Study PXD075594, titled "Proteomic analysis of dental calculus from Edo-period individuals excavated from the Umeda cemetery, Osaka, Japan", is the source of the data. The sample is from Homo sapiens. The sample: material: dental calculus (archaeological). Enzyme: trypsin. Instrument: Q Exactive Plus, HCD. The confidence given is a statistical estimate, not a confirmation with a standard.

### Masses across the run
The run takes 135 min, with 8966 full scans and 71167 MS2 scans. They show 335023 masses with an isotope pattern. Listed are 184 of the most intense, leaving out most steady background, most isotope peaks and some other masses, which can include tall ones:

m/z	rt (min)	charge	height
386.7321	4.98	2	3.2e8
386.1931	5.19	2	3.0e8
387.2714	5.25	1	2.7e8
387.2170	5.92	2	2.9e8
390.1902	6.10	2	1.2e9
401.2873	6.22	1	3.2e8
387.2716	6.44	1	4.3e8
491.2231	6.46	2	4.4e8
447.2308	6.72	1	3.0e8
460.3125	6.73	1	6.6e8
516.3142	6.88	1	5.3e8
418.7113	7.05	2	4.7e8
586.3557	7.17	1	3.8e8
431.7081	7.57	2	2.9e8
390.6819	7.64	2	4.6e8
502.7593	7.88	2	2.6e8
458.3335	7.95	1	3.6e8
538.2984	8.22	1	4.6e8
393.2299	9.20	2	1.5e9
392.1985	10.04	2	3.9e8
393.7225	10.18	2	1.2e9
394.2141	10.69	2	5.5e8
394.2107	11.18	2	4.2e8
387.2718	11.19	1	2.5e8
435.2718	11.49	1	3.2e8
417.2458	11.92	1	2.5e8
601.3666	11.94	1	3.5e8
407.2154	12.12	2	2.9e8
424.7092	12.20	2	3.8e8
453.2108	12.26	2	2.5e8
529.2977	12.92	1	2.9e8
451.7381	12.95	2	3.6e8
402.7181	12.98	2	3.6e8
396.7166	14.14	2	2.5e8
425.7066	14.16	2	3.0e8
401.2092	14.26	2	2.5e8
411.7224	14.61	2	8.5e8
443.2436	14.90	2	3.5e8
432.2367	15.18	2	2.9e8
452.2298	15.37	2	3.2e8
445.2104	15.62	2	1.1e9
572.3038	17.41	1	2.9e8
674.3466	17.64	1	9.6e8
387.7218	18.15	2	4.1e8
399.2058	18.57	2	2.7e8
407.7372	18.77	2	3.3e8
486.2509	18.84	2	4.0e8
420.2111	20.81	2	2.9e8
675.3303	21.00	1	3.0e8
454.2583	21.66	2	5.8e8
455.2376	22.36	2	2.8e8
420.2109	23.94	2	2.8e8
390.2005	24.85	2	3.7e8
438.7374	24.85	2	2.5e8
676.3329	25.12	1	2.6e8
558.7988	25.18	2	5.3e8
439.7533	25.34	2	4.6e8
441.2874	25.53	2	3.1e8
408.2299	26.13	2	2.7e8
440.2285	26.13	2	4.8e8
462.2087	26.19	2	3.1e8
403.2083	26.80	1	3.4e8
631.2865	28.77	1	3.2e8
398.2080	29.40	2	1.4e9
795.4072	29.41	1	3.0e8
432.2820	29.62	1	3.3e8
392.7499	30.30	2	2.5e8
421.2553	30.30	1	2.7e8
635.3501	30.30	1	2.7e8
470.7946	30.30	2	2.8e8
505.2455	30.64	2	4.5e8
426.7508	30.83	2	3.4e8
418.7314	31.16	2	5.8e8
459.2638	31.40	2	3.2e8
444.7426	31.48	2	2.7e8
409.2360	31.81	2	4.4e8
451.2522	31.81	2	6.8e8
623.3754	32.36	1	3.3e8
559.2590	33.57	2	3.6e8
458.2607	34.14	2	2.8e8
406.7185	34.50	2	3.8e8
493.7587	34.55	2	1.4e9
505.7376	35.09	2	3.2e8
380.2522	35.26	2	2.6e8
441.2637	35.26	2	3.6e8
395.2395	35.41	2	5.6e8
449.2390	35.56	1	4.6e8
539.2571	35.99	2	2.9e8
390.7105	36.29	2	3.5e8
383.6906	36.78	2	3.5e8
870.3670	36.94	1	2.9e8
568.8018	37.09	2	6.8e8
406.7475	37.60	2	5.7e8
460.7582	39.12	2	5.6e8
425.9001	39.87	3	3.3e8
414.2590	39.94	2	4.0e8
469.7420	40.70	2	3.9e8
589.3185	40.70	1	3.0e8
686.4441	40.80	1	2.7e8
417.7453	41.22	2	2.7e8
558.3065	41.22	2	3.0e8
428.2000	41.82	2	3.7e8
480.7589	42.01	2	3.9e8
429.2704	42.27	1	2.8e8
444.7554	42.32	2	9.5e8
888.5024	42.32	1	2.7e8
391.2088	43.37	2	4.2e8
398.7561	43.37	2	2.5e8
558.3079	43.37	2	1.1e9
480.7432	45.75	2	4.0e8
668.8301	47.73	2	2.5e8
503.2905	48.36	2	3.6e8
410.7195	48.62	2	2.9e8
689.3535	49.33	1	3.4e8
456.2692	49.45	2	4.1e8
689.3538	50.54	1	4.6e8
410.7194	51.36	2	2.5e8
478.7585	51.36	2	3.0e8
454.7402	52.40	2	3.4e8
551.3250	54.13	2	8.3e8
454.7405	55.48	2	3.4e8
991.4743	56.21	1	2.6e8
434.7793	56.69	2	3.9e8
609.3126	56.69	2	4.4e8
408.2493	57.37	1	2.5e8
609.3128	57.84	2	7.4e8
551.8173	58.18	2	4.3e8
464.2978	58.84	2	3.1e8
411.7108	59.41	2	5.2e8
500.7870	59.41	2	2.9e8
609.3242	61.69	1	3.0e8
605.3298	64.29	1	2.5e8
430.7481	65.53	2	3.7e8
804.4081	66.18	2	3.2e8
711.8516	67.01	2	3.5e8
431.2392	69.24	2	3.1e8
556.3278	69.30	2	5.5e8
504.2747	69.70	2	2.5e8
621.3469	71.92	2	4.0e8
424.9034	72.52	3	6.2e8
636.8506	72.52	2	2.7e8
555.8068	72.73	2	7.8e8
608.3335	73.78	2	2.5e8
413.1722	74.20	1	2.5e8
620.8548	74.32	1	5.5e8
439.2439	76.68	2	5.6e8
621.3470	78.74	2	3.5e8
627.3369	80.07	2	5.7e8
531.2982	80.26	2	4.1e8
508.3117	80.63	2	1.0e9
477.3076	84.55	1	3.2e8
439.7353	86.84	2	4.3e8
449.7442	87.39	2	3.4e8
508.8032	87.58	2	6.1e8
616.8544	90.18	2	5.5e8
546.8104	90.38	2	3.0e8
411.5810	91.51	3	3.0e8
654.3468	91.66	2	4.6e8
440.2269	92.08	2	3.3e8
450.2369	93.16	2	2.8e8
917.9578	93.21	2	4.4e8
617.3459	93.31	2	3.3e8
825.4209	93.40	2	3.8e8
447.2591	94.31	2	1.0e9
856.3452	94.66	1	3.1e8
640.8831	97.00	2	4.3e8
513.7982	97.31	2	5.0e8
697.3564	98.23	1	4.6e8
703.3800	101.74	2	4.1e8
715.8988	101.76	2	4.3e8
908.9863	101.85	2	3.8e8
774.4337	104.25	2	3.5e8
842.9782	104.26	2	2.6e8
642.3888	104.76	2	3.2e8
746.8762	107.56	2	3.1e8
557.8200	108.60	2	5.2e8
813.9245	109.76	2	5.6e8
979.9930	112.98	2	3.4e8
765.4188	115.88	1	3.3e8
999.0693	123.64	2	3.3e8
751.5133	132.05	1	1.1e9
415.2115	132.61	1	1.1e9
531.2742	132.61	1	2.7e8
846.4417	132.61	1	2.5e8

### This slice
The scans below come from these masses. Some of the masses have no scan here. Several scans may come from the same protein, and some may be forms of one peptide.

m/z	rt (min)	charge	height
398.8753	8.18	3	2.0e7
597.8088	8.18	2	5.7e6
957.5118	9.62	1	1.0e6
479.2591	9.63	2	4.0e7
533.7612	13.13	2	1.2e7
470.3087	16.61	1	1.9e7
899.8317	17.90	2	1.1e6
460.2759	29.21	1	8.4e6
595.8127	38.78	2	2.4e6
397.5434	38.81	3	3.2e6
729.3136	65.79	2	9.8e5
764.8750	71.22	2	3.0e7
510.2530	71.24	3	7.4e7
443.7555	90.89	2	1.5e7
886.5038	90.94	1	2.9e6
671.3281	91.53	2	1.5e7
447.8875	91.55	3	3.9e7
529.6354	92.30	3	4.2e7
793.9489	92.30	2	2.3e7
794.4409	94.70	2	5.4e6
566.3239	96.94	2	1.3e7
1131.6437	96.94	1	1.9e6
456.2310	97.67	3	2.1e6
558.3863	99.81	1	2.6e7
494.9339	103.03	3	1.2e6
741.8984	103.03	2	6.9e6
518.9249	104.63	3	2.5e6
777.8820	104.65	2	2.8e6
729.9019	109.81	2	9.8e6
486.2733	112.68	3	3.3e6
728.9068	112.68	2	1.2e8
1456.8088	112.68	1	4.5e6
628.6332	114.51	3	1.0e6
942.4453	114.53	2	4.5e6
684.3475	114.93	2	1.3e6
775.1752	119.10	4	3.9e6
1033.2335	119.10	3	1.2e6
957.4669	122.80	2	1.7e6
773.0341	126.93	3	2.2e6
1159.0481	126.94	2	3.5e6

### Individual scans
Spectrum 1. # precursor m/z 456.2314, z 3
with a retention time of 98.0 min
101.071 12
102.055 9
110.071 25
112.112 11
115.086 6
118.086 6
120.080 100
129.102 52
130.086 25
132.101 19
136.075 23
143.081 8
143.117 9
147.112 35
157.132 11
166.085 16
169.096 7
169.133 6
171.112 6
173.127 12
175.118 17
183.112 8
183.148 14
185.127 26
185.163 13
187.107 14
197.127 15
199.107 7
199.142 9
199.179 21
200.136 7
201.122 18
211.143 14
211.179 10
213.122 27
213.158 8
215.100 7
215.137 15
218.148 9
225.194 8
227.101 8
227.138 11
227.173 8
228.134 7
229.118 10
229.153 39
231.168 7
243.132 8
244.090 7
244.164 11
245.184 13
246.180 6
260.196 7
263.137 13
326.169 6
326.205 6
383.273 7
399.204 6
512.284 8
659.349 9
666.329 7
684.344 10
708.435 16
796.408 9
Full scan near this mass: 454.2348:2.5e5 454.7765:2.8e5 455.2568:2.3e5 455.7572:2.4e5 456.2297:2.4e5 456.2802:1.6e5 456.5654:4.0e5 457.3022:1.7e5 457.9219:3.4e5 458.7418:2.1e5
Best match: [+26.0157]-TSDQIHFFFAK
Estimated confidence: 0.85
Close rivals: none
Source protein: Antithrombin-III (SERPINC1, P01008)
Annotation: y1 at 147.112; y2 at 218.148; y3++ at 183.112; y4 at 512.284; y5 at 659.349; y6 at 796.408; b2 at 215.100; y1-H2O at 129.102; y1-NH3 at 130.086; y2-H2O at 200.136; y2-NH3 at 201.122; a2 at 187.107; imm(Q) at 101.071; imm(H) at 110.071; imm(F) at 120.080

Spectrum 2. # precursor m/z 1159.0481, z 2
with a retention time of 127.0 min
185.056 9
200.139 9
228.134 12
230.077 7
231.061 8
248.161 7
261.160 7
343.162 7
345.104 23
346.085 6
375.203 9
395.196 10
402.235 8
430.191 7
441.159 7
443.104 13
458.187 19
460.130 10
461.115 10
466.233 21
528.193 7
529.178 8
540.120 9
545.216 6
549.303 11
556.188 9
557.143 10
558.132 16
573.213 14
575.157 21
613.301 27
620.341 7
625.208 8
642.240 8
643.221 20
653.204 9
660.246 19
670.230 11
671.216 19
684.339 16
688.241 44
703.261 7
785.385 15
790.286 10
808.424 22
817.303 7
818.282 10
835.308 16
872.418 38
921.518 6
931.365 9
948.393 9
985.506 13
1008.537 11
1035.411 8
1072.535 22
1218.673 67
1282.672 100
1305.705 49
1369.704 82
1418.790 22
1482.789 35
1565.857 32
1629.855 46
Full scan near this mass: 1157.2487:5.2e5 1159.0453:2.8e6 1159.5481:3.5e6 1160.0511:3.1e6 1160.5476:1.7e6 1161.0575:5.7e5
Best match: NDN[+0.9840]DN[+0.9840]IFLSPLSISTAFAM[+15.9949]TK
Estimated confidence: 0.70
Close rivals: N[+0.9840]DN[+0.9840]DNIFLSPLSISTAFAM[+15.9949]TK (prob. 0.15); N[+0.9840]DNDN[+0.9840]IFLSPLSISTAFAM[+15.9949]TK (prob. 0.10)
Same sequence; the site is what is uncertain.
Source protein: Antithrombin-III (SERPINC1, P01008)
Annotation for the first candidate: y2 at 248.161; y3 at 395.196; y4 at 466.233; y5 at 613.301; y6 at 684.339; y7 at 785.385; y8 at 872.418; y9 at 985.506; y10 at 1072.535; y12 at 1282.672; y13 at 1369.704; y14 at 1482.789; y15 at 1629.855; b2 at 230.077; b3 at 345.104; b4 at 460.130; b5 at 575.157; b6 at 688.241; b7 at 835.308; b8 at 948.393; y4-CH4SO at 402.235; y5-CH4SO at 549.303; y6-CH4SO at 620.341; y8-CH4SO at 808.424; y10-CH4SO at 1008.537; y12-CH4SO at 1218.673; y13-CH4SO at 1305.705; y14-CH4SO at 1418.790; y15-CH4SO at 1565.857; b4-NH3 at 443.104; b5-H2O at 557.143; b5-NH3 at 558.132; b6-H2O at 670.230; b6-NH3 at 671.216; b7-H2O at 817.303; b7-NH3 at 818.282; b8-NH3 at 931.365; a6 at 660.246; DN[+0.9840] internal at 231.061; IF internal at 261.160; DN[+0.9840]DN[+0.9840] internal at 461.115

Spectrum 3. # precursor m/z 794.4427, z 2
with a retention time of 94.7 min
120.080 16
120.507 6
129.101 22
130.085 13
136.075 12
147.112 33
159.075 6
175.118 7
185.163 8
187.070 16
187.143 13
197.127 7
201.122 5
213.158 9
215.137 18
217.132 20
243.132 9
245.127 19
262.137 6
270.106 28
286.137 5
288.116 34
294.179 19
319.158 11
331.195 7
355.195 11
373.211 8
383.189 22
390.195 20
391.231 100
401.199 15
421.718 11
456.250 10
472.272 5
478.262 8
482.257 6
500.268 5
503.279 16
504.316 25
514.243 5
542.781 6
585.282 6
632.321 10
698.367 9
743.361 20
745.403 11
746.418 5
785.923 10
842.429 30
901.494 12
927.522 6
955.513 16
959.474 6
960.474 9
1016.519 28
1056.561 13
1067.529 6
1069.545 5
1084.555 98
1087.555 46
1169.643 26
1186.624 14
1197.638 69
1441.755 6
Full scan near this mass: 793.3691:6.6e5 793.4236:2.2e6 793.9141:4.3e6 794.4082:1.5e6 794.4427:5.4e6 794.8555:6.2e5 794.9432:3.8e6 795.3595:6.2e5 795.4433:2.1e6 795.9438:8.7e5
Best match: RVAEGTQ[+0.9840]VLELPFK
Estimated confidence: 0.95
Close rivals: none
Source protein: Antithrombin-III (SERPINC1, P01008)
Annotation: y1 at 147.112; y2 at 294.179; y3 at 391.231; y4 at 504.316; b4 at 456.250; b7 at 743.361; b8 at 842.429; b8++ at 421.718; b9 at 955.513; b9++ at 478.262; b10 at 1084.555; b10++ at 542.781; b11 at 1197.638; b13 at 1441.755; y1-H2O at 129.101; y1-NH3 at 130.085; b10-NH3 at 1067.529; a9 at 927.522; a10 at 1056.561; a11 at 1169.643; p-NH3++ at 785.923; GT internal at 159.075; VL-CO internal at 185.163; EG internal at 187.070; VL internal at 213.158; LE-CO internal at 215.137; PF-CO internal at 217.132; LE internal at 243.132; PF internal at 245.127; EGT-H2O internal at 270.106; EGT internal at 288.116; imm(F) at 120.080

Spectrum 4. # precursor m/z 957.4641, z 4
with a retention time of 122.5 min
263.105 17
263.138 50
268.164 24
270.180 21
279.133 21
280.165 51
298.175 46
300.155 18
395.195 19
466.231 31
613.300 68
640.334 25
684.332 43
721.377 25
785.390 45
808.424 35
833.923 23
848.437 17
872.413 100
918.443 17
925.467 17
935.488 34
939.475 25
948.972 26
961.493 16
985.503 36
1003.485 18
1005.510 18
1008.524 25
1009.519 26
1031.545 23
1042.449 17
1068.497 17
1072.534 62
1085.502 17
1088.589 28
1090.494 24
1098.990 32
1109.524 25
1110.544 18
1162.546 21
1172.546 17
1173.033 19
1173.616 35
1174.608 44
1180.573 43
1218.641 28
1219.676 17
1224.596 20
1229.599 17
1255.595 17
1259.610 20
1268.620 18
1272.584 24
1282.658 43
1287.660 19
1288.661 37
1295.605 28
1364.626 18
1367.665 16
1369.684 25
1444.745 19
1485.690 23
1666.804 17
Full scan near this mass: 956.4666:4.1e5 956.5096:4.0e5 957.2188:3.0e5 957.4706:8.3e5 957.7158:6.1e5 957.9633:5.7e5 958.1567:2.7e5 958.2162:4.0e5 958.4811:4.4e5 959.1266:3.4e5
Best match: FATTFYQHLADSKNDN[+0.9840]DNIFLSPLSISTAFAM[+15.9949]TK at M+1
Estimated confidence: 0.50
Close rivals: FATTFYQHLADSKNDNDN[+0.9840]IFLSPLSISTAFAM[+15.9949]TK at M+1 (prob. 0.40)
Source protein: Antithrombin-III (SERPINC1, P01008)
Annotation for the first candidate: y3 at 395.195; y4 at 466.231; y5 at 613.300; y6 at 684.332; y7 at 785.390; y8 at 872.413; y9 at 985.503; y10 at 1072.534; y12 at 1282.658; y13 at 1369.684; b9 at 1109.524; b10 at 1180.573; b11 at 1295.605; b18++ at 1042.449; b19++ at 1098.990; b20++ at 1172.546; b22++ at 1272.584; b10-H2O at 1162.546; b12-H2O at 1364.626; b19-NH3++ at 1090.494; LSP-H2O internal at 280.165; LSP internal at 298.175; LAD internal at 300.155

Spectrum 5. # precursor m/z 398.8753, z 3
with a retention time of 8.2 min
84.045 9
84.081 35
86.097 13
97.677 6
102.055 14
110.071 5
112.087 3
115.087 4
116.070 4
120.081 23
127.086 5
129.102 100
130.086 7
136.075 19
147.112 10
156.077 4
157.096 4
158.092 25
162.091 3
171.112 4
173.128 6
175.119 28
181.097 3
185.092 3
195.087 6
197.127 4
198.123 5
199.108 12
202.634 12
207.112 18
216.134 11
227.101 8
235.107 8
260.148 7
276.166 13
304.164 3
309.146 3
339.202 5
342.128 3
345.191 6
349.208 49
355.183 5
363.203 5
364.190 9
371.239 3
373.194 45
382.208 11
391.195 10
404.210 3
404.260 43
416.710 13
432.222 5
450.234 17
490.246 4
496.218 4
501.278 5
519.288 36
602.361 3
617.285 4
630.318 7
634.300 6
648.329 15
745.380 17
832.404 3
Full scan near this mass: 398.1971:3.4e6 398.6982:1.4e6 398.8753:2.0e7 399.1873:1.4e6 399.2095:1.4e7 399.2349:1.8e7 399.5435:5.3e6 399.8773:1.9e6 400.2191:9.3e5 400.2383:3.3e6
Best match: SKFSPEN[+0.9840]TRK
Estimated confidence: 0.99
Close rivals: none
Source protein: Antithrombin-III (SERPINC1, P01008)
Annotation: y1 at 147.112; y3 at 404.260; y3++ at 202.634; y4 at 519.288; y4++ at 260.148; y5 at 648.329; y6 at 745.380; y6++ at 373.194; y7++ at 416.710; y8++ at 490.246; b2 at 216.134; b3 at 363.203; b4 at 450.234; y1-H2O at 129.102; y1-NH3 at 130.086; y4-H2O at 501.278; y5-H2O at 630.318; y6-H2O++ at 364.190; b2-H2O at 198.123; b2-NH3 at 199.108; b3-H2O at 345.191; b4-H2O at 432.222; SP-CO internal at 157.096; SP internal at 185.092; FS-CO internal at 207.112; PE internal at 227.101; FS internal at 235.107; PEN[+0.9840] internal at 342.128; imm(E-H2O) at 84.045; imm(K-NH3) at 84.081; imm(E) at 102.055; imm(R-NH3) at 112.087; imm(F) at 120.081

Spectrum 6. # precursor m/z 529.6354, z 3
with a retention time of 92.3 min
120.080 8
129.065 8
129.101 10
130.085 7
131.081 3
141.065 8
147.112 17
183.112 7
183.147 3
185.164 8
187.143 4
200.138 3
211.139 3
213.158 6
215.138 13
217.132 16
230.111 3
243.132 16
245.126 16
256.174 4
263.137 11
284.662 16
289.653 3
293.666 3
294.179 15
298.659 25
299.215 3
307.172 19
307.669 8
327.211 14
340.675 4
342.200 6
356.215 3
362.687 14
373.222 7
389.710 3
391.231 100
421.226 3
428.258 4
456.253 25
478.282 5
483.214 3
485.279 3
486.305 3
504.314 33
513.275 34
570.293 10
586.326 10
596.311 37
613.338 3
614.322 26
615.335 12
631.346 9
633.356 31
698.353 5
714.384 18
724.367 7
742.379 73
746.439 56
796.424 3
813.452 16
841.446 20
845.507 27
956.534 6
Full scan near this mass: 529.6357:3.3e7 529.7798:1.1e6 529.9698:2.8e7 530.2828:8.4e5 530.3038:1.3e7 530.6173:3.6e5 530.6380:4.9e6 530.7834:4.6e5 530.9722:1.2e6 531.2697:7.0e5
Relative to scan 3, this peptide measures about 0.99 Da lighter. Shared peaks include that scan's b4, y1, y2, y3 and y4. Shifted by that mass, divided by the ion's charge: scan 3's b7 to 742.379, b8 to 841.446, b8++ to 421.226.
Best match: RVAEGTQVLELPFK
Estimated confidence: 0.99
Close rivals: none
Source protein: Antithrombin-III (SERPINC1, P01008)
Annotation: y1 at 147.112; y2 at 294.179; y3 at 391.231; y4 at 504.314; y5 at 633.356; y6 at 746.439; y7 at 845.507; b2 at 256.174; b3 at 327.211; b4 at 456.253; b5 at 513.275; b6 at 614.322; b7 at 742.379; b8 at 841.446; b8++ at 421.226; y1-H2O at 129.101; y1-NH3 at 130.085; y3-H2O at 373.222; y4-H2O at 486.305; y8-NH3 at 956.534; y8-H2O++ at 478.282; b2-NH3++ at 120.080; b6-H2O at 596.311; b6-H2O++ at 298.659; b7-H2O at 724.367; b7-H2O++ at 362.687; a3 at 299.215; a4 at 428.258; a5 at 485.279; a6 at 586.326; a7 at 714.384; a8 at 813.452; VL-CO internal at 185.164; VL internal at 213.158; LE-CO internal at 215.138; PF-CO internal at 217.132; TQ internal at 230.111; LE internal at 243.132; PF internal at 245.126; VLE internal at 342.200; LEL internal at 356.215

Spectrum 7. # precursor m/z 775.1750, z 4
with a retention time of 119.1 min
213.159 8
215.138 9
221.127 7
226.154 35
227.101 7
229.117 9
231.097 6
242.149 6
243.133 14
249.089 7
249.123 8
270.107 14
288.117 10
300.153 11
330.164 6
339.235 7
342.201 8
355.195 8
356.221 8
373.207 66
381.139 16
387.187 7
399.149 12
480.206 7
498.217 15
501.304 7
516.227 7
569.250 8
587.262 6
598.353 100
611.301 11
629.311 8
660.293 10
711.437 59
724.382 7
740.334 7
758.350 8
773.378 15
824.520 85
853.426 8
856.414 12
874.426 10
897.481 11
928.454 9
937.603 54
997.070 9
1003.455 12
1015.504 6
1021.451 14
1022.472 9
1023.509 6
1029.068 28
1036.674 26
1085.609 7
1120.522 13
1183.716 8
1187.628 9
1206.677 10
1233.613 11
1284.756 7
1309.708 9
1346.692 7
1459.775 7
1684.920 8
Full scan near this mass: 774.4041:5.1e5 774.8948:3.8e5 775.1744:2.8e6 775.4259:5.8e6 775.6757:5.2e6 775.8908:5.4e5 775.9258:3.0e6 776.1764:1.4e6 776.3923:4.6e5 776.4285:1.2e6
Best match: VAEGTQ[+0.9840]VLELPFKGDDITM[+15.9949]VLILPKPEK
Estimated confidence: 0.95
Close rivals: none
Source protein: Antithrombin-III (SERPINC1, P01008)
Annotation: y3 at 373.207; y4 at 501.304; y5 at 598.353; y6 at 711.437; y6++ at 356.221; y7 at 824.520; y8 at 937.603; y9 at 1036.674; y10 at 1183.716; y11 at 1284.756; y15 at 1684.920; y18++ at 1029.068; y19++ at 1085.609; y21++ at 1206.677; b3 at 300.153; b6 at 587.262; b9 at 928.454; y3-H2O at 355.195; y4-H2O++ at 242.149; y18-CH4SO++ at 997.070; b6-H2O at 569.250; VL internal at 213.159; IT internal at 215.138; PK internal at 226.154; PE internal at 227.101; Q[+0.9840]V internal at 229.117; TQ[+0.9840] internal at 231.097; LE internal at 243.133; TM[+15.9949] internal at 249.089; EGT-H2O internal at 270.107; EGT internal at 288.117; TQ[+0.9840]V internal at 330.164; LPK internal at 339.235; Q[+0.9840]VL internal at 342.201; GTQ[+0.9840]V internal at 387.187; PFKGDD internal at 660.293

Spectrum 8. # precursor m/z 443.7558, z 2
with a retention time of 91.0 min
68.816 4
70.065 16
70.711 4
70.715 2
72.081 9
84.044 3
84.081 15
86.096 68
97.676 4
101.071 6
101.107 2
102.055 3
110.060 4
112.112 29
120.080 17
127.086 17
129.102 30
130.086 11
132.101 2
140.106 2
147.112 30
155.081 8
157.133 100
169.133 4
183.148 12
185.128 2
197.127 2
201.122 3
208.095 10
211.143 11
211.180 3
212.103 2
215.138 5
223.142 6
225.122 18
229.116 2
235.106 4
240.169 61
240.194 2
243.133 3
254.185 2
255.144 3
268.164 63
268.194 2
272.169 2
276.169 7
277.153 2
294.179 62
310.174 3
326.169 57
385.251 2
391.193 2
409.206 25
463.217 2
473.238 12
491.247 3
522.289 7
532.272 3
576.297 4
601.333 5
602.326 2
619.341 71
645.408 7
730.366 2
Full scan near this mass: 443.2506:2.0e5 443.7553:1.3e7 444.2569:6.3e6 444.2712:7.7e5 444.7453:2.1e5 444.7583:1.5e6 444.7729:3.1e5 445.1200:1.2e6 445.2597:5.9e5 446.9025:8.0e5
Best match: [+26.0157]-LQPLDFK
Estimated confidence: 0.90
Close rivals: none
Source protein: Antithrombin-III (SERPINC1, P01008)
Annotation: y1 at 147.112; y2 at 294.179; y3 at 409.206; y4 at 522.289; y5 at 619.341; y5++ at 310.174; b1 at 140.106; b2 at 268.164; y1-H2O at 129.102; y1-NH3 at 130.086; y2-H2O at 276.169; y2-NH3 at 277.153; y3-H2O at 391.193; y5-H2O at 601.333; y6-NH3 at 730.366; b5-NH3 at 576.297; a1 at 112.112; a2 at 240.169; PL-CO internal at 183.148; LD-CO internal at 201.122; PL internal at 211.143; LD internal at 229.116; PLD internal at 326.169; PLDF internal at 473.238; imm(P) at 70.065; imm(Q-NH3) at 84.044; imm(K-NH3) at 84.081; imm(L/I) at 86.096; imm(Q) at 101.071; imm(K) at 101.107; imm(F) at 120.080

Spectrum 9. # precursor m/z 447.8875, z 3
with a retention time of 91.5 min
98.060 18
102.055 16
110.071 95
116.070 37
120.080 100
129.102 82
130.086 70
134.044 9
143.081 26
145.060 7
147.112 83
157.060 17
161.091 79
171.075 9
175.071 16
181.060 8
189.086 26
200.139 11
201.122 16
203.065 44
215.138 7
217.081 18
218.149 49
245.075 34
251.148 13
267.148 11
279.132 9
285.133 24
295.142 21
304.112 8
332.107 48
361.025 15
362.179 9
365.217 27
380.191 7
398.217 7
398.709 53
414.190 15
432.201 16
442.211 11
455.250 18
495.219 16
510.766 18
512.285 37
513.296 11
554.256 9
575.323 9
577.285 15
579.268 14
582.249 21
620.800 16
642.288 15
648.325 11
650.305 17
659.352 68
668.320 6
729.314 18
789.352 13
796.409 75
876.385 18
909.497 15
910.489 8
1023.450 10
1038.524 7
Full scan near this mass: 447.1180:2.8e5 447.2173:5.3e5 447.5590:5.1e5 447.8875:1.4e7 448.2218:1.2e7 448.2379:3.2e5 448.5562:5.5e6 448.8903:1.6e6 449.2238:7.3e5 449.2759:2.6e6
Compared with scan 1, the neutral mass is about 25.03 Da lighter. The peaks in common include that scan's y1, y2, y4, y5 and y6.
Best match: TSDQ[+0.9840]IHFFFAK
Estimated confidence: 0.98
Close rivals: none
Source protein: Antithrombin-III (SERPINC1, P01008)
Annotation: y1 at 147.112; y2 at 218.149; y3 at 365.217; y4 at 512.285; y5 at 659.352; y6 at 796.409; y6++ at 398.709; y7 at 909.497; y7++ at 455.250; y9++ at 577.285; y10++ at 620.800; b2 at 189.086; b3 at 304.112; y1-H2O at 129.102; y1-NH3 at 130.086; y2-H2O at 200.139; y2-NH3 at 201.122; b2-H2O at 171.075; a2 at 161.091; p-NH3+++ at 442.211; SD-CO internal at 175.071; SD internal at 203.065; DQ[+0.9840]-CO internal at 217.081; DQ[+0.9840] internal at 245.075; IH internal at 251.148; FF-CO internal at 267.148; HF internal at 285.133; FF internal at 295.142; SDQ[+0.9840] internal at 332.107; Q[+0.9840]IH internal at 380.191; IHF internal at 398.217; HFF internal at 432.201; DQ[+0.9840]IH internal at 495.219; HFFF internal at 579.268; imm(H) at 110.071; imm(F) at 120.080

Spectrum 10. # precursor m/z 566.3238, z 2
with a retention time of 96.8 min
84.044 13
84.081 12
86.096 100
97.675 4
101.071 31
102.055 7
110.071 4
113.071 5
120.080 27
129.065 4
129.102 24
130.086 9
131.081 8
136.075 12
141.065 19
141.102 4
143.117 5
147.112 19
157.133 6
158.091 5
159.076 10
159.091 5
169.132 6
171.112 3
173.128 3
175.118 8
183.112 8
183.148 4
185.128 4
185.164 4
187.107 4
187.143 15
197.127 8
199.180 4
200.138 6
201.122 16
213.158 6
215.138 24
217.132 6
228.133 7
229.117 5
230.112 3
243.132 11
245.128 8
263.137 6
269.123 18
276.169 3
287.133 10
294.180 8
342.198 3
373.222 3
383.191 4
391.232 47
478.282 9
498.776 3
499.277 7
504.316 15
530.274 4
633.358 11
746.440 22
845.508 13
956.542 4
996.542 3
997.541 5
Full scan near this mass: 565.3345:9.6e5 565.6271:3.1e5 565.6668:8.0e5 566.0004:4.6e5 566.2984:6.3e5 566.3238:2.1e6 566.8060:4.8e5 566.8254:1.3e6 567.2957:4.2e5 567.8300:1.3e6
Relative to scan 6, this peptide measures about 455.25 Da lighter. The peaks in common include scan 6's y1, y2, y3, y4, y5, y6 and y7. Moved by the same mass: scan 6's b6 to 159.076 (b2 here), b7 to 287.133 (b3 here).
Best match: GTQVLELPFK
Estimated confidence: 0.99
Close rivals: none
Source protein: Antithrombin-III (SERPINC1, P01008)
Annotation: y1 at 147.112; y2 at 294.180; y3 at 391.232; y4 at 504.316; y5 at 633.358; y6 at 746.440; y7 at 845.508; b2 at 159.076; b3 at 287.133; y1-H2O at 129.102; y1-NH3 at 130.086; y2-H2O at 276.169; y3-H2O at 373.222; y8-NH3 at 956.542; y8-H2O++ at 478.282; b2-H2O at 141.065; b3-H2O at 269.123; a2 at 131.081; VL-CO internal at 185.164; QV-CO internal at 200.138; VL internal at 213.158; LE-CO internal at 215.138; PF-CO internal at 217.132; QV internal at 228.133; TQ internal at 230.112; LE internal at 243.132; PF internal at 245.128; VLE internal at 342.198; imm(E-H2O) at 84.044; imm(K-NH3) at 84.081; imm(L/I) at 86.096; imm(Q) at 101.071; imm(E) at 102.055; imm(F) at 120.080

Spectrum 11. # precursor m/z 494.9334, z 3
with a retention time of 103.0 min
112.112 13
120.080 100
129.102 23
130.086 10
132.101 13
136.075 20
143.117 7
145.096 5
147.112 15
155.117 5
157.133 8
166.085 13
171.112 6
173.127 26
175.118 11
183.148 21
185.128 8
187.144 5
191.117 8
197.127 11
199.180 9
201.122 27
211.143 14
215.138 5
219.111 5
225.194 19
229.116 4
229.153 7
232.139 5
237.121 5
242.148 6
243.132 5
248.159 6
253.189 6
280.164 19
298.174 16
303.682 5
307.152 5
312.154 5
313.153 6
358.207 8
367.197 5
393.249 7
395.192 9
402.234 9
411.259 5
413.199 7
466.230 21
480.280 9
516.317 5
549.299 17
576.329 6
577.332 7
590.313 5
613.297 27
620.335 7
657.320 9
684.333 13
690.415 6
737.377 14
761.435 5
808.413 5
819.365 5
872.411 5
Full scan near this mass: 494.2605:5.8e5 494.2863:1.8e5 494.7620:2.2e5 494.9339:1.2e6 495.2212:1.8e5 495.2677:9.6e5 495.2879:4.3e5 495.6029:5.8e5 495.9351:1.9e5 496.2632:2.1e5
Best match: LSPLSISTAFAM[+15.9949]TK
Estimated confidence: 0.99
Close rivals: none
Source protein: Antithrombin-III (SERPINC1, P01008)
Annotation: y1 at 147.112; y2 at 248.159; y3 at 395.192; y4 at 466.230; y5 at 613.297; y5++ at 307.152; y6 at 684.333; y8 at 872.411; b2 at 201.122; b3 at 298.174; b4 at 411.259; y1-H2O at 129.102; y1-NH3 at 130.086; y4-CH4SO at 402.234; y5-CH4SO at 549.299; y6-CH4SO at 620.335; y8-CH4SO at 808.413; b3-H2O at 280.164; b4-H2O at 393.249; b5-H2O at 480.280; a2 at 173.127; PL-CO internal at 183.148; AF-CO internal at 191.117; PL internal at 211.143; AF internal at 219.111; imm(F) at 120.080

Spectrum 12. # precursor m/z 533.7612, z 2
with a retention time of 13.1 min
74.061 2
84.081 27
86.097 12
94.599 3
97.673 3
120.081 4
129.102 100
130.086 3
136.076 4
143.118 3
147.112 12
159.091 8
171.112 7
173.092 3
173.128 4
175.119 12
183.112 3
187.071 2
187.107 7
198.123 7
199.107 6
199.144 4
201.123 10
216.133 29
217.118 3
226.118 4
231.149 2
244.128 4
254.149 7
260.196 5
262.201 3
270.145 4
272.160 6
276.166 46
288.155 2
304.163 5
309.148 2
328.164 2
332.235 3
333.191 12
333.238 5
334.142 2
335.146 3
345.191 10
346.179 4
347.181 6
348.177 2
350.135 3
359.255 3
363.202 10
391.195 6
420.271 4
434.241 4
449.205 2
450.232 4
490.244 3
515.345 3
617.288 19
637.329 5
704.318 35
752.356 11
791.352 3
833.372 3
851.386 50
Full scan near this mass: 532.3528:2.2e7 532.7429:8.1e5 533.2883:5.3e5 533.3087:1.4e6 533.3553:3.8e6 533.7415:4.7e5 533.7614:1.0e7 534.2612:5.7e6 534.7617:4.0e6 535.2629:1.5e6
Against scan 5, the neutral mass is about 128.10 Da lighter. Shared peaks include that scan's b2, b3 and b4. Shifted by that mass, divided by the ion's charge: that scan's y3 to 276.166 (y2 here), y4 to 391.195 (y3 here), y6 to 617.288 (y5 here), y6++ to 309.148 (y5++ here).
Best match: SKFSPEN[+0.9840]TR
Estimated confidence: 0.99
Close rivals: none
Source protein: Antithrombin-III (SERPINC1, P01008)
Annotation: y1 at 175.119; y2 at 276.166; y3 at 391.195; y5 at 617.288; y5++ at 309.148; y6 at 704.318; y7 at 851.386; y8++ at 490.244; b2 at 216.133; b3 at 363.202; b4 at 450.232; b7 at 791.352; y7-H2O at 833.372; b2-H2O at 198.123; b2-NH3 at 199.107; b3-H2O at 345.191; b3-NH3 at 346.179; imm(T) at 74.061; imm(K-NH3) at 84.081; imm(F) at 120.081

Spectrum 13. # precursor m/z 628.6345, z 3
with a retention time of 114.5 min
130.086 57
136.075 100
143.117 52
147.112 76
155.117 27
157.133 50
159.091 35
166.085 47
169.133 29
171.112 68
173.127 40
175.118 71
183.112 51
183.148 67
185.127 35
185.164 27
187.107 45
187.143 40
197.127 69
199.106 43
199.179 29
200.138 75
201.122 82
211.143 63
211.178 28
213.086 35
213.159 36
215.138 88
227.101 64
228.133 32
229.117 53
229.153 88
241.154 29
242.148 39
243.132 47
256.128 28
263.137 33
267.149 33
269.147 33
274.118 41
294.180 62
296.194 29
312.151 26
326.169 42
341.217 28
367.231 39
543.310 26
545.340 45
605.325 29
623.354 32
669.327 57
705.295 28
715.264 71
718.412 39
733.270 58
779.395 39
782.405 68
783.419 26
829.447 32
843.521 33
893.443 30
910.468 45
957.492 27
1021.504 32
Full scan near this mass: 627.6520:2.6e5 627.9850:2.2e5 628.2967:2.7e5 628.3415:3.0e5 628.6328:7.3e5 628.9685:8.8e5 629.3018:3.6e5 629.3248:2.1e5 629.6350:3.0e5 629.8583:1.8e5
Best match: LGAC[+57.0215]N[+0.9840]DTLQQLM[+15.9949]EVFK
Estimated confidence: 0.90
Close rivals: none
Source protein: Antithrombin-III (SERPINC1, P01008)
Annotation: y1 at 147.112; y2 at 294.180; y3++ at 197.127; y5 at 669.327; y6 at 782.405; y7 at 910.468; b2 at 171.112; b3 at 242.148; y1-NH3 at 130.086; y5-CH4SO at 605.325; y6-CH4SO at 718.412; y7-NH3 at 893.443; y8-NH3 at 1021.504; b7-H2O at 715.264; a2 at 143.117

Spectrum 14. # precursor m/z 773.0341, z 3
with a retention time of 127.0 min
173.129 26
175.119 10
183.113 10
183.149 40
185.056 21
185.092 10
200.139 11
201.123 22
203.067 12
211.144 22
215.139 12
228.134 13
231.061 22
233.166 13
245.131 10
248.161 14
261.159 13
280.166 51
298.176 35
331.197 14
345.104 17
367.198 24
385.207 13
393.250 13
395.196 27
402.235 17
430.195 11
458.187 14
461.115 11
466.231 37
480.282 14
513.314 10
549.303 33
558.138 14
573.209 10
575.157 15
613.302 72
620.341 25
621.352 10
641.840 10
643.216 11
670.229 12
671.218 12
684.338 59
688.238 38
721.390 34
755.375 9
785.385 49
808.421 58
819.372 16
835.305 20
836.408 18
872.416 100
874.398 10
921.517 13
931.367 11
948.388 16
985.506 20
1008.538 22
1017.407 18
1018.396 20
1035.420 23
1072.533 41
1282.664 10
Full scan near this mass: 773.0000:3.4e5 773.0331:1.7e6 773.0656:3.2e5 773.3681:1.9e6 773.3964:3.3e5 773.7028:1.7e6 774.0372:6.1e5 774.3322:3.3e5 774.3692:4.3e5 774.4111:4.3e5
Compared with scan 11, the neutral mass is about 834.30 Da heavier. The peaks in common include that scan's y2, y3, y4, y5, y6 and y8. Shifted by that mass: that scan's b2 to 1035.420 (b9 here).
Best match: N[+0.9840]DN[+0.9840]DNIFLSPLSISTAFAM[+15.9949]TK
Estimated confidence: 0.80
Close rivals: N[+0.9840]DNDN[+0.9840]IFLSPLSISTAFAM[+15.9949]TK (prob. 0.15)
Same sequence; the site is what is uncertain.
Source protein: Antithrombin-III (SERPINC1, P01008)
Annotation for the first candidate: y2 at 248.161; y3 at 395.196; y4 at 466.231; y5 at 613.302; y6 at 684.338; y7 at 785.385; y8 at 872.416; y9 at 985.506; y10 at 1072.533; y12 at 1282.664; y12++ at 641.840; b2 at 231.061; b4 at 461.115; b5 at 575.157; b6 at 688.238; b7 at 835.305; b8 at 948.388; b9 at 1035.420; y3-CH4SO at 331.197; y4-CH4SO at 402.235; y5-CH4SO at 549.303; y6-CH4SO at 620.341; y7-CH4SO at 721.390; y8-CH4SO at 808.421; y10-CH4SO at 1008.538; b5-NH3 at 558.138; b6-H2O at 670.229; b6-NH3 at 671.218; b8-NH3 at 931.367; b9-H2O at 1017.407; b9-NH3 at 1018.396; a2 at 203.067; LS-CO internal at 173.129; LS-H2O internal at 183.113; PL-CO internal at 183.149; SP internal at 185.092; NI-CO internal at 200.139; LS internal at 201.123; PL internal at 211.144; NI internal at 228.134; IF-CO internal at 233.166; IF internal at 261.159; LSP-H2O internal at 280.166; LSP internal at 298.176; N[+0.9840]DN internal at 345.104; SPLS internal at 385.207; N[+0.9840]DNI internal at 458.187

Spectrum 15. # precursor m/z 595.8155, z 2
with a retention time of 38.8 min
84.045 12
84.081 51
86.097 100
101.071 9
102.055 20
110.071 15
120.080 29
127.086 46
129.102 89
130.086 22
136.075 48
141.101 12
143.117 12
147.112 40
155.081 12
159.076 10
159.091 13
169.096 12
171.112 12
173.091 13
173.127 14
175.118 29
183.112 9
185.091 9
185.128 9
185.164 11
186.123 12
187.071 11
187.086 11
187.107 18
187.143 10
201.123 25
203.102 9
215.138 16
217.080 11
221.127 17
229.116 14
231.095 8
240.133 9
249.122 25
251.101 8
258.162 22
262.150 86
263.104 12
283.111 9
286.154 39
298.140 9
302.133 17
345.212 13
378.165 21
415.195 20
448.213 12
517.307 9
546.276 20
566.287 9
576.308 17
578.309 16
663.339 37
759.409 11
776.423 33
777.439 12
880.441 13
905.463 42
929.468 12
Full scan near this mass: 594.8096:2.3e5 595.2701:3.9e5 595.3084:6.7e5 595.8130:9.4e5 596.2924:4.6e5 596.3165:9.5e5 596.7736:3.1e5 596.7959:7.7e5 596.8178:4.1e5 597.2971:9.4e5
Best match: VWELSKAN[+0.9840]SR
Estimated confidence: 0.90
Close rivals: none
Source protein: Antithrombin-III (SERPINC1, P01008)
Annotation: y1 at 175.118; y2 at 262.150; y4 at 448.213; y5 at 576.308; y6 at 663.339; y7 at 776.423; y8 at 905.463; y9++ at 546.276; b2 at 286.154; b3 at 415.195; b8 at 929.468; a2 at 258.162; imm(E-H2O) at 84.045; imm(K-NH3) at 84.081; imm(L/I) at 86.097; imm(E) at 102.055; imm(W) at 159.091

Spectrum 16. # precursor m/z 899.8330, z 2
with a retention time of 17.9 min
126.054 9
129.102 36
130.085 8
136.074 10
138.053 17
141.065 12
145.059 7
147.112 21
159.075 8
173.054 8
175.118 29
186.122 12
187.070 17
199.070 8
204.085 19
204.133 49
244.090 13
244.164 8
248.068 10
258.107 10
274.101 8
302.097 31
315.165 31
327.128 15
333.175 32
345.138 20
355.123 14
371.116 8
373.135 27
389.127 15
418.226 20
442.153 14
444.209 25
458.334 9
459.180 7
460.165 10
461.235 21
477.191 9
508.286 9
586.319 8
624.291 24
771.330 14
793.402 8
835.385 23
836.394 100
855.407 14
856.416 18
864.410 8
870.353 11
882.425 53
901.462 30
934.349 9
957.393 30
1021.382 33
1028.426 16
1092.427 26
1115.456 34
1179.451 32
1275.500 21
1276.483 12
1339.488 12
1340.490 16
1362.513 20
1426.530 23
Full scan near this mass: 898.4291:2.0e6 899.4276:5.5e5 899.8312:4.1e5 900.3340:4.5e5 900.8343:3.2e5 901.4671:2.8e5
Best match: ADGESC[+57.0215]SASM[+31.9898]M[+15.9949]YQEGK
Estimated confidence: 0.90
Close rivals: none
Source protein: Antithrombin-III (SERPINC1, P01008)
Annotation: y1 at 147.112; y2 at 204.133; y3 at 333.175; y4 at 461.235; y5 at 624.291; y6 at 771.330; y7 at 934.349; y8 at 1021.382; y9 at 1092.427; y10 at 1179.451; y11 at 1339.488; y12 at 1426.530; b2 at 187.070; b3 at 244.090; b4 at 373.135; b5 at 460.165; y1-H2O at 129.102; y1-NH3 at 130.085; y2-H2O at 186.122; y3-H2O at 315.165; y4-NH3 at 444.209; y8-CH4SO at 957.393; y9-CH4SO at 1028.426; y10-CH4SO at 1115.456; y12-CH4SO at 1362.513; b4-H2O at 355.123; b5-H2O at 442.153; a2 at 159.075; a4 at 345.138; GES internal at 274.101; DGE internal at 302.097; DGES internal at 389.127; imm(Y) at 136.074; y11 isotope at 1340.490

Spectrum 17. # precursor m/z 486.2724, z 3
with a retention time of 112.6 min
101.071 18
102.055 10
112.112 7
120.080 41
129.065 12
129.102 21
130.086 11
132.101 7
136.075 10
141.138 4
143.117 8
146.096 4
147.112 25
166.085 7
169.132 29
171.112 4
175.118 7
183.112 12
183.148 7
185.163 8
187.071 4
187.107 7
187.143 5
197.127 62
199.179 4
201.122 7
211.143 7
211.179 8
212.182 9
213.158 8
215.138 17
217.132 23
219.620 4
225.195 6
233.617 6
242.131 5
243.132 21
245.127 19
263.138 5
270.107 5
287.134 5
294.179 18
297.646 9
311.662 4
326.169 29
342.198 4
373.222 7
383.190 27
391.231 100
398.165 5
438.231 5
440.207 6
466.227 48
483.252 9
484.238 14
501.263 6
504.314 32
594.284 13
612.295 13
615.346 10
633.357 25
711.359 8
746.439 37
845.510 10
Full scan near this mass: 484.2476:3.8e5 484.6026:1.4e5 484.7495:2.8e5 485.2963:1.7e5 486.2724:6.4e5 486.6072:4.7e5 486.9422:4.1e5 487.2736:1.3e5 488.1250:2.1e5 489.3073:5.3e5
Against scan 6, this peptide measures about 130.09 Da lighter. Shared peaks include scan 6's y1, y2, y3, y4, y5, y6 and y7. Shifted by that mass: scan 6's b3 to 197.127 (b2 here), b4 to 326.169 (b3 here), b5 to 383.190 (b4 here), b6 to 484.238 (b5 here), b7 to 612.295 (b6 here).
Best match: [+26.0157]-VAEGTQVLELPFK
Estimated confidence: 0.90
Close rivals: none
Source protein: Antithrombin-III (SERPINC1, P01008)
Annotation: y1 at 147.112; y2 at 294.179; y3 at 391.231; y4 at 504.314; y5 at 633.357; y6 at 746.439; y7 at 845.510; b2 at 197.127; b3 at 326.169; b4 at 383.190; b5 at 484.238; b6 at 612.295; b7 at 711.359; y1-H2O at 129.102; y1-NH3 at 130.086; y3-H2O at 373.222; y5-H2O at 615.346; b5-H2O at 466.227; b6-H2O at 594.284; a2 at 169.132; LP-CO internal at 183.148; VL-CO internal at 185.163; EG internal at 187.071; LP internal at 211.143; VL internal at 213.158; LE-CO internal at 215.138; PF-CO internal at 217.132; LE internal at 243.132; PF internal at 245.127; GTQ internal at 287.134; VLE internal at 342.198; imm(Q) at 101.071; imm(E) at 102.055; imm(F) at 120.080

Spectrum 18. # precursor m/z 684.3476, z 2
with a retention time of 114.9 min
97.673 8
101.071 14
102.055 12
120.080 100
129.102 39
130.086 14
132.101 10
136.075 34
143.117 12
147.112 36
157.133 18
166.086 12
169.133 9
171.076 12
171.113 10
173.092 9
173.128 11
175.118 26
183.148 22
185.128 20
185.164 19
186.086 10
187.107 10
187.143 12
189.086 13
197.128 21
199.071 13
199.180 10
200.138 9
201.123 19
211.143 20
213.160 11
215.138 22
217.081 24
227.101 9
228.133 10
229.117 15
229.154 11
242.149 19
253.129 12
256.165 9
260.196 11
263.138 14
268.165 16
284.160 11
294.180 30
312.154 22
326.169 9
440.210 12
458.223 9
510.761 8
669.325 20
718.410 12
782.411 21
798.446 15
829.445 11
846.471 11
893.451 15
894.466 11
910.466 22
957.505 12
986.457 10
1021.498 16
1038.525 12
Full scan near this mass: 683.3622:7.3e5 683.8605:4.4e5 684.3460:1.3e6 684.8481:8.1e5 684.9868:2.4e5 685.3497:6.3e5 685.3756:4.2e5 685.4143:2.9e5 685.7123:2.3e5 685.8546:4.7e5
Against scan 13, the neutral mass is about 516.20 Da lighter. The peaks in common include that scan's y1, y2, y5, y6 and y7.
Best match: DTLQQLM[+15.9949]EVFK
Estimated confidence: 0.99
Close rivals: none
Source protein: Antithrombin-III (SERPINC1, P01008)
Annotation: y1 at 147.112; y2 at 294.180; y5 at 669.325; y6 at 782.411; y7 at 910.466; y8 at 1038.525; b2 at 217.081; b4 at 458.223; y1-H2O at 129.102; y1-NH3 at 130.086; y6-CH4SO at 718.410; y7-CH4SO at 846.471; y8-NH3 at 1021.498; y8-H2O++ at 510.761; b2-H2O at 199.071; b3-H2O at 312.154; b4-H2O at 440.210; a2 at 189.086; imm(Q) at 101.071; imm(E) at 102.055; imm(F) at 120.080

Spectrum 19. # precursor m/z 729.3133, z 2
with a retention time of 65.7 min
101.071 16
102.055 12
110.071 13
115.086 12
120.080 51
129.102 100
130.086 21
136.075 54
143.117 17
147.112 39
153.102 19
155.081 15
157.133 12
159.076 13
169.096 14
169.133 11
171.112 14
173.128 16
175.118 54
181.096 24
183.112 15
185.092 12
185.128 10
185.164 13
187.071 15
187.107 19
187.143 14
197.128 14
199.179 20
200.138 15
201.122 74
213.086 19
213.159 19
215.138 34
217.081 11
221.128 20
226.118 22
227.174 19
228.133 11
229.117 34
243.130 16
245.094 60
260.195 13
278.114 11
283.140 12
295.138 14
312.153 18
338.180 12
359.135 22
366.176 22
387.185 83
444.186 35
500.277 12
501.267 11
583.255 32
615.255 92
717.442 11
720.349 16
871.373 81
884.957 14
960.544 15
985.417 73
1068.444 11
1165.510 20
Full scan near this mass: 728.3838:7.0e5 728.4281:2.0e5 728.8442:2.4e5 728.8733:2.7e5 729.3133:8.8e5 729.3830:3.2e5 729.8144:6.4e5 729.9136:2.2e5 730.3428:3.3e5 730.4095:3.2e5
Best match: DIPM[+15.9949]NPM[+31.9898]C[+57.0215]IYR
Estimated confidence: 0.85
Close rivals: none
Source protein: Antithrombin-III (SERPINC1, P01008)
Annotation: y1 at 175.118; y2 at 338.180; y6 at 871.373; y7 at 985.417; y9++ at 615.255; b2 at 229.117; y9-CH4SO at 1165.510; y9-CH4SO++ at 583.255; a2 at 201.122; PM[+15.9949]N internal at 359.135; imm(Y) at 136.075

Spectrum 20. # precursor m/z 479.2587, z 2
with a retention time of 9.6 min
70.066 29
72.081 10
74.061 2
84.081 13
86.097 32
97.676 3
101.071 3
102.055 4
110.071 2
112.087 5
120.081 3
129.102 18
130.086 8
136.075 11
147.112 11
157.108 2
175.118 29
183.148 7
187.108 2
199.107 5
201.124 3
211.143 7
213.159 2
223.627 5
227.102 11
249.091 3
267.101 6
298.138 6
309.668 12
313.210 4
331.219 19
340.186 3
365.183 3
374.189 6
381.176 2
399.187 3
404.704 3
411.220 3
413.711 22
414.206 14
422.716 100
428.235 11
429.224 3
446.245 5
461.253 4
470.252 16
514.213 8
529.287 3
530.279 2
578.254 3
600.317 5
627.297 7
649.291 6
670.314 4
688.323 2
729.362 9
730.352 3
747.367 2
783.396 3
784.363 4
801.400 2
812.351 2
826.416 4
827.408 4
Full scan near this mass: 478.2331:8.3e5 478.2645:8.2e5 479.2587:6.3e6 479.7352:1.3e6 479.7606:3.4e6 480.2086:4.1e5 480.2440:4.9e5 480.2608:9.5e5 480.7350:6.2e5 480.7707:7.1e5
Best match: IPEATN[+0.9840]RR
Estimated confidence: 0.99
Close rivals: none
Source protein: Antithrombin-III (SERPINC1, P01008)
Annotation: y1 at 175.118; y2 at 331.219; y3 at 446.245; y5++ at 309.668; y6 at 747.367; y6++ at 374.189; y7++ at 422.716; b2 at 211.143; b3 at 340.186; b4 at 411.220; b6 at 627.297; b7 at 783.396; y1-H2O at 157.108; y2-H2O at 313.210; y3-H2O at 428.235; y4-H2O at 529.287; y5-H2O at 600.317; y6-H2O at 729.362; y6-H2O++ at 365.183; y7-H2O at 826.416; y7-H2O++ at 413.711; y7-NH3++ at 414.206; a2 at 183.148; p-H2O++ at 470.252; PE-CO internal at 199.107; PE internal at 227.102; PEA internal at 298.138; PEAT internal at 399.187; PEATN[+0.9840] internal at 514.213; PEATN[+0.9840]R internal at 670.314; imm(P) at 70.066; imm(T) at 74.061; imm(L/I) at 86.097; imm(E) at 102.055; imm(R-NH3) at 112.087

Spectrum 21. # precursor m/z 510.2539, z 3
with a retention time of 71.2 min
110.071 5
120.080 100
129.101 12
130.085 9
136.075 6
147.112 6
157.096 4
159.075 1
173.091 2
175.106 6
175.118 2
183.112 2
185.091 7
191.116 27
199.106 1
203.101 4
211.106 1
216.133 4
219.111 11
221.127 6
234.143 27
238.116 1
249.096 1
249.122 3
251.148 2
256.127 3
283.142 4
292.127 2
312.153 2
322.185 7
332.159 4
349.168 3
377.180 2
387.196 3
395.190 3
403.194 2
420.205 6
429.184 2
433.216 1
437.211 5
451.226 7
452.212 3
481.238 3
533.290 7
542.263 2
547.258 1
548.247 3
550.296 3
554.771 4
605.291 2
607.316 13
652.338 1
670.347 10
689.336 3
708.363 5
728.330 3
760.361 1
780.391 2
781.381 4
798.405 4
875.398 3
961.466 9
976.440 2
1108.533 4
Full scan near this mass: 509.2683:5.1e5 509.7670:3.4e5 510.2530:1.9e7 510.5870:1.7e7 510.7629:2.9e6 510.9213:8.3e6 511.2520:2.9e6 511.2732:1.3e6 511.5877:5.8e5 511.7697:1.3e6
Best match: FATTFYQHLADSK
Estimated confidence: 0.99
Close rivals: none
Source protein: Antithrombin-III (SERPINC1, P01008)
Annotation: y1 at 147.112; y2 at 234.143; y3 at 349.168; y4 at 420.205; y5 at 533.290; y6 at 670.347; y7 at 798.405; y8 at 961.466; y8++ at 481.238; y9 at 1108.533; y9++ at 554.771; y10++ at 605.291; b2 at 219.111; y1-H2O at 129.101; y1-NH3 at 130.085; y2-H2O at 216.133; y6-H2O at 652.338; y7-H2O at 780.391; y7-NH3 at 781.381; b4-H2O at 403.194; a2 at 191.116; AT internal at 173.091; TT-CO internal at 175.106; TT-H2O internal at 185.091; TT internal at 203.101; TF-CO internal at 221.127; TF internal at 249.122; HL internal at 251.148; YQ internal at 292.127; HLA internal at 322.185; YQH internal at 429.184; HLAD internal at 437.211; imm(H) at 110.071; imm(F) at 120.080; imm(Y) at 136.075

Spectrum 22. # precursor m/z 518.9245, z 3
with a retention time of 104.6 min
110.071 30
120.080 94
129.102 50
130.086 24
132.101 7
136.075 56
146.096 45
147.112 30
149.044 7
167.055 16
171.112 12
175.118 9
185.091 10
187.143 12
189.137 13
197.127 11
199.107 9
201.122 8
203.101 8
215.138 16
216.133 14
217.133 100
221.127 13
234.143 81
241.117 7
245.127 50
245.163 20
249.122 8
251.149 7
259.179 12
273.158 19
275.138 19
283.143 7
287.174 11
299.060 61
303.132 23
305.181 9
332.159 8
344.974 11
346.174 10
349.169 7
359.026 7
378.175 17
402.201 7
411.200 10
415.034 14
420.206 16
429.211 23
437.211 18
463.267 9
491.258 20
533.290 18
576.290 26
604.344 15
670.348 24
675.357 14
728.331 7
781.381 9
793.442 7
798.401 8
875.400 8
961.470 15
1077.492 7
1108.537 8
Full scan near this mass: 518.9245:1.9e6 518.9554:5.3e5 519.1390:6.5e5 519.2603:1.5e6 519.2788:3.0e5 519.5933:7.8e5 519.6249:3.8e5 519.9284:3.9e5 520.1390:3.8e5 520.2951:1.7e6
Against scan 21, this peptide measures about 26.01 Da heavier. Recurring here: scan 21's y2, y3, y4, y5, y6, y7, y8 and y9. Shifted by that mass: scan 21's b2 to 245.127.
Best match: [+26.0157]-FATTFYQHLADSK
Estimated confidence: 0.85
Close rivals: none
Source protein: Antithrombin-III (SERPINC1, P01008)
Annotation: y1 at 147.112; y2 at 234.143; y3 at 349.169; y4 at 420.206; y5 at 533.290; y6 at 670.348; y7 at 798.401; y8 at 961.470; y9 at 1108.537; b2 at 245.127; b3 at 346.174; y1-H2O at 129.102; y1-NH3 at 130.086; y2-H2O at 216.133; y7-NH3 at 781.381; b4-H2O at 429.211; a1 at 146.096; a2 at 217.133; TT-H2O internal at 185.091; TT internal at 203.101; TF-CO internal at 221.127; TF internal at 249.122; HL internal at 251.149; HLAD internal at 437.211; imm(H) at 110.071; imm(F) at 120.080; imm(Y) at 136.075

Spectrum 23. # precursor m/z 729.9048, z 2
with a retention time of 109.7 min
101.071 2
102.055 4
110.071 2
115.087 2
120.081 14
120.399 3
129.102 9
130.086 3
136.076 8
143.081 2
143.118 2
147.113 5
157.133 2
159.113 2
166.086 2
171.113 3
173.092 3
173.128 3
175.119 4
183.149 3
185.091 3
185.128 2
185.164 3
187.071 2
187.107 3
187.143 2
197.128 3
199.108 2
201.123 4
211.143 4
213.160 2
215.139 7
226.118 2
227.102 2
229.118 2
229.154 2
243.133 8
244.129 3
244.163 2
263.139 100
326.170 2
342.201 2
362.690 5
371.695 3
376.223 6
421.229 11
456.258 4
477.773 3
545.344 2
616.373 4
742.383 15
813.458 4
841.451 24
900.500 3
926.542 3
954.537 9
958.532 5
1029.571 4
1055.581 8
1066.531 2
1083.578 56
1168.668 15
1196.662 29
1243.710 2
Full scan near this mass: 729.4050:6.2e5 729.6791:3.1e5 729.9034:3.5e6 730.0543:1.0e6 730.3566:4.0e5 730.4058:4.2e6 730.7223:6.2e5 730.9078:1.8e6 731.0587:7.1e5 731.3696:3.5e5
Compared with scan 6, this peptide measures about 128.09 Da lighter. The peaks in common include that scan's b4, b7, b8 and b8++. Moved by the same mass: that scan's y2 to 166.086 (y1 here), y3 to 263.139 (y2 here), y4 to 376.223 (y3 here).
Best match: RVAEGTQVLELPF
Estimated confidence: 0.99
Close rivals: none
Source protein: Antithrombin-III (SERPINC1, P01008)
Annotation: y1 at 166.086; y2 at 263.139; y3 at 376.223; b4 at 456.258; b7 at 742.383; b7++ at 371.695; b8 at 841.451; b8++ at 421.229; b9 at 954.537; b9++ at 477.773; b10 at 1083.578; b11 at 1196.662; b7-H2O++ at 362.690; a8 at 813.458; a9 at 926.542; a10 at 1055.581; a11 at 1168.668; VA-CO internal at 143.118; VA internal at 171.113; LP-CO internal at 183.149; VL-CO internal at 185.164; EG internal at 187.071; LP internal at 211.143; VL internal at 213.160; LE-CO internal at 215.139; LE internal at 243.133; VLE internal at 342.201; imm(Q) at 101.071; imm(E) at 102.055; imm(F) at 120.081

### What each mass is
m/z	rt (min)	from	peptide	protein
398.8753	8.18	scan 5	SKFSPEN[+0.9840]TRK	SERPINC1
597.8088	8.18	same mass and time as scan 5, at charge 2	SKFSPEN[+0.9840]TRK	SERPINC1
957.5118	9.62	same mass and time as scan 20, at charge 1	IPEATN[+0.9840]RR	SERPINC1
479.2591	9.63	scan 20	IPEATN[+0.9840]RR	SERPINC1
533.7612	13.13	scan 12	SKFSPEN[+0.9840]TR	SERPINC1
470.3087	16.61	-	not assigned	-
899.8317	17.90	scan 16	ADGESC[+57.0215]SASM[+31.9898]M[+15.9949]YQEGK	SERPINC1
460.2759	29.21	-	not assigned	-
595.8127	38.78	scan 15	VWELSKAN[+0.9840]SR	SERPINC1
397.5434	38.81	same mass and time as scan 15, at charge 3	VWELSKAN[+0.9840]SR	SERPINC1
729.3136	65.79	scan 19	DIPM[+15.9949]NPM[+31.9898]C[+57.0215]IYR	SERPINC1
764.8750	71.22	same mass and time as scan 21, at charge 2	FATTFYQHLADSK	SERPINC1
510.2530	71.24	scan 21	FATTFYQHLADSK	SERPINC1
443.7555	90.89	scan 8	[+26.0157]-LQPLDFK	SERPINC1
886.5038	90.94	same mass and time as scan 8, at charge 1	[+26.0157]-LQPLDFK	SERPINC1
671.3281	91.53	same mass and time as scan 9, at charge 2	TSDQ[+0.9840]IHFFFAK	SERPINC1
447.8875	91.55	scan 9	TSDQ[+0.9840]IHFFFAK	SERPINC1
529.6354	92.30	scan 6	RVAEGTQVLELPFK	SERPINC1
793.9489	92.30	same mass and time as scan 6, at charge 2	RVAEGTQVLELPFK	SERPINC1
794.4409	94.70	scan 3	RVAEGTQ[+0.9840]VLELPFK	SERPINC1
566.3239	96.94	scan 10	GTQVLELPFK	SERPINC1
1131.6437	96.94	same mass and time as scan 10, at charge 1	GTQVLELPFK	SERPINC1
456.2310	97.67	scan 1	[+26.0157]-TSDQIHFFFAK	SERPINC1
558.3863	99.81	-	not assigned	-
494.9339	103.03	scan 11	LSPLSISTAFAM[+15.9949]TK	SERPINC1
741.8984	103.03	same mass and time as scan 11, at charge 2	LSPLSISTAFAM[+15.9949]TK	SERPINC1
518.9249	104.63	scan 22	[+26.0157]-FATTFYQHLADSK	SERPINC1
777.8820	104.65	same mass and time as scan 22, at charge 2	[+26.0157]-FATTFYQHLADSK	SERPINC1
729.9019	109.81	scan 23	RVAEGTQVLELPF	SERPINC1
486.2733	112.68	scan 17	[+26.0157]-VAEGTQVLELPFK	SERPINC1
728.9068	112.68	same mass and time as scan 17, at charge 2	[+26.0157]-VAEGTQVLELPFK	SERPINC1
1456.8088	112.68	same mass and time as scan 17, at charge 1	[+26.0157]-VAEGTQVLELPFK	SERPINC1
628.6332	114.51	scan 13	LGAC[+57.0215]N[+0.9840]DTLQQLM[+15.9949]EVFK	SERPINC1
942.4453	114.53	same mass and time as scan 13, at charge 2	LGAC[+57.0215]N[+0.9840]DTLQQLM[+15.9949]EVFK	SERPINC1
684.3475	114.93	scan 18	DTLQQLM[+15.9949]EVFK	SERPINC1
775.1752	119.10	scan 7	VAEGTQ[+0.9840]VLELPFKGDDITM[+15.9949]VLILPKPEK	SERPINC1
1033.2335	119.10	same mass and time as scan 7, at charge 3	VAEGTQ[+0.9840]VLELPFKGDDITM[+15.9949]VLILPKPEK	SERPINC1
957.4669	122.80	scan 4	FATTFYQHLADSKNDN[+0.9840]DNIFLSPLSISTAFAM[+15.9949]TK at M+1 (uncertain)	SERPINC1
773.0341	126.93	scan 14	N[+0.9840]DN[+0.9840]DNIFLSPLSISTAFAM[+15.9949]TK (site uncertain)	SERPINC1
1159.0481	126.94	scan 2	NDN[+0.9840]DN[+0.9840]IFLSPLSISTAFAM[+15.9949]TK (site uncertain)	SERPINC1

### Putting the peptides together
- Scans 1, 2, 3, 4, 5, 6, 7, 8, 9, 10, 11, 12, 13, 14, 15, 16, 17, 18, 19, 20, 21, 22 and 23: 19 peptides of Antithrombin-III (SERPINC1, P01008). These scans cover residues 46-56, 72-139, 147-157, 202-208, 259-268, 274-289 and 294-322 of its 464 residues.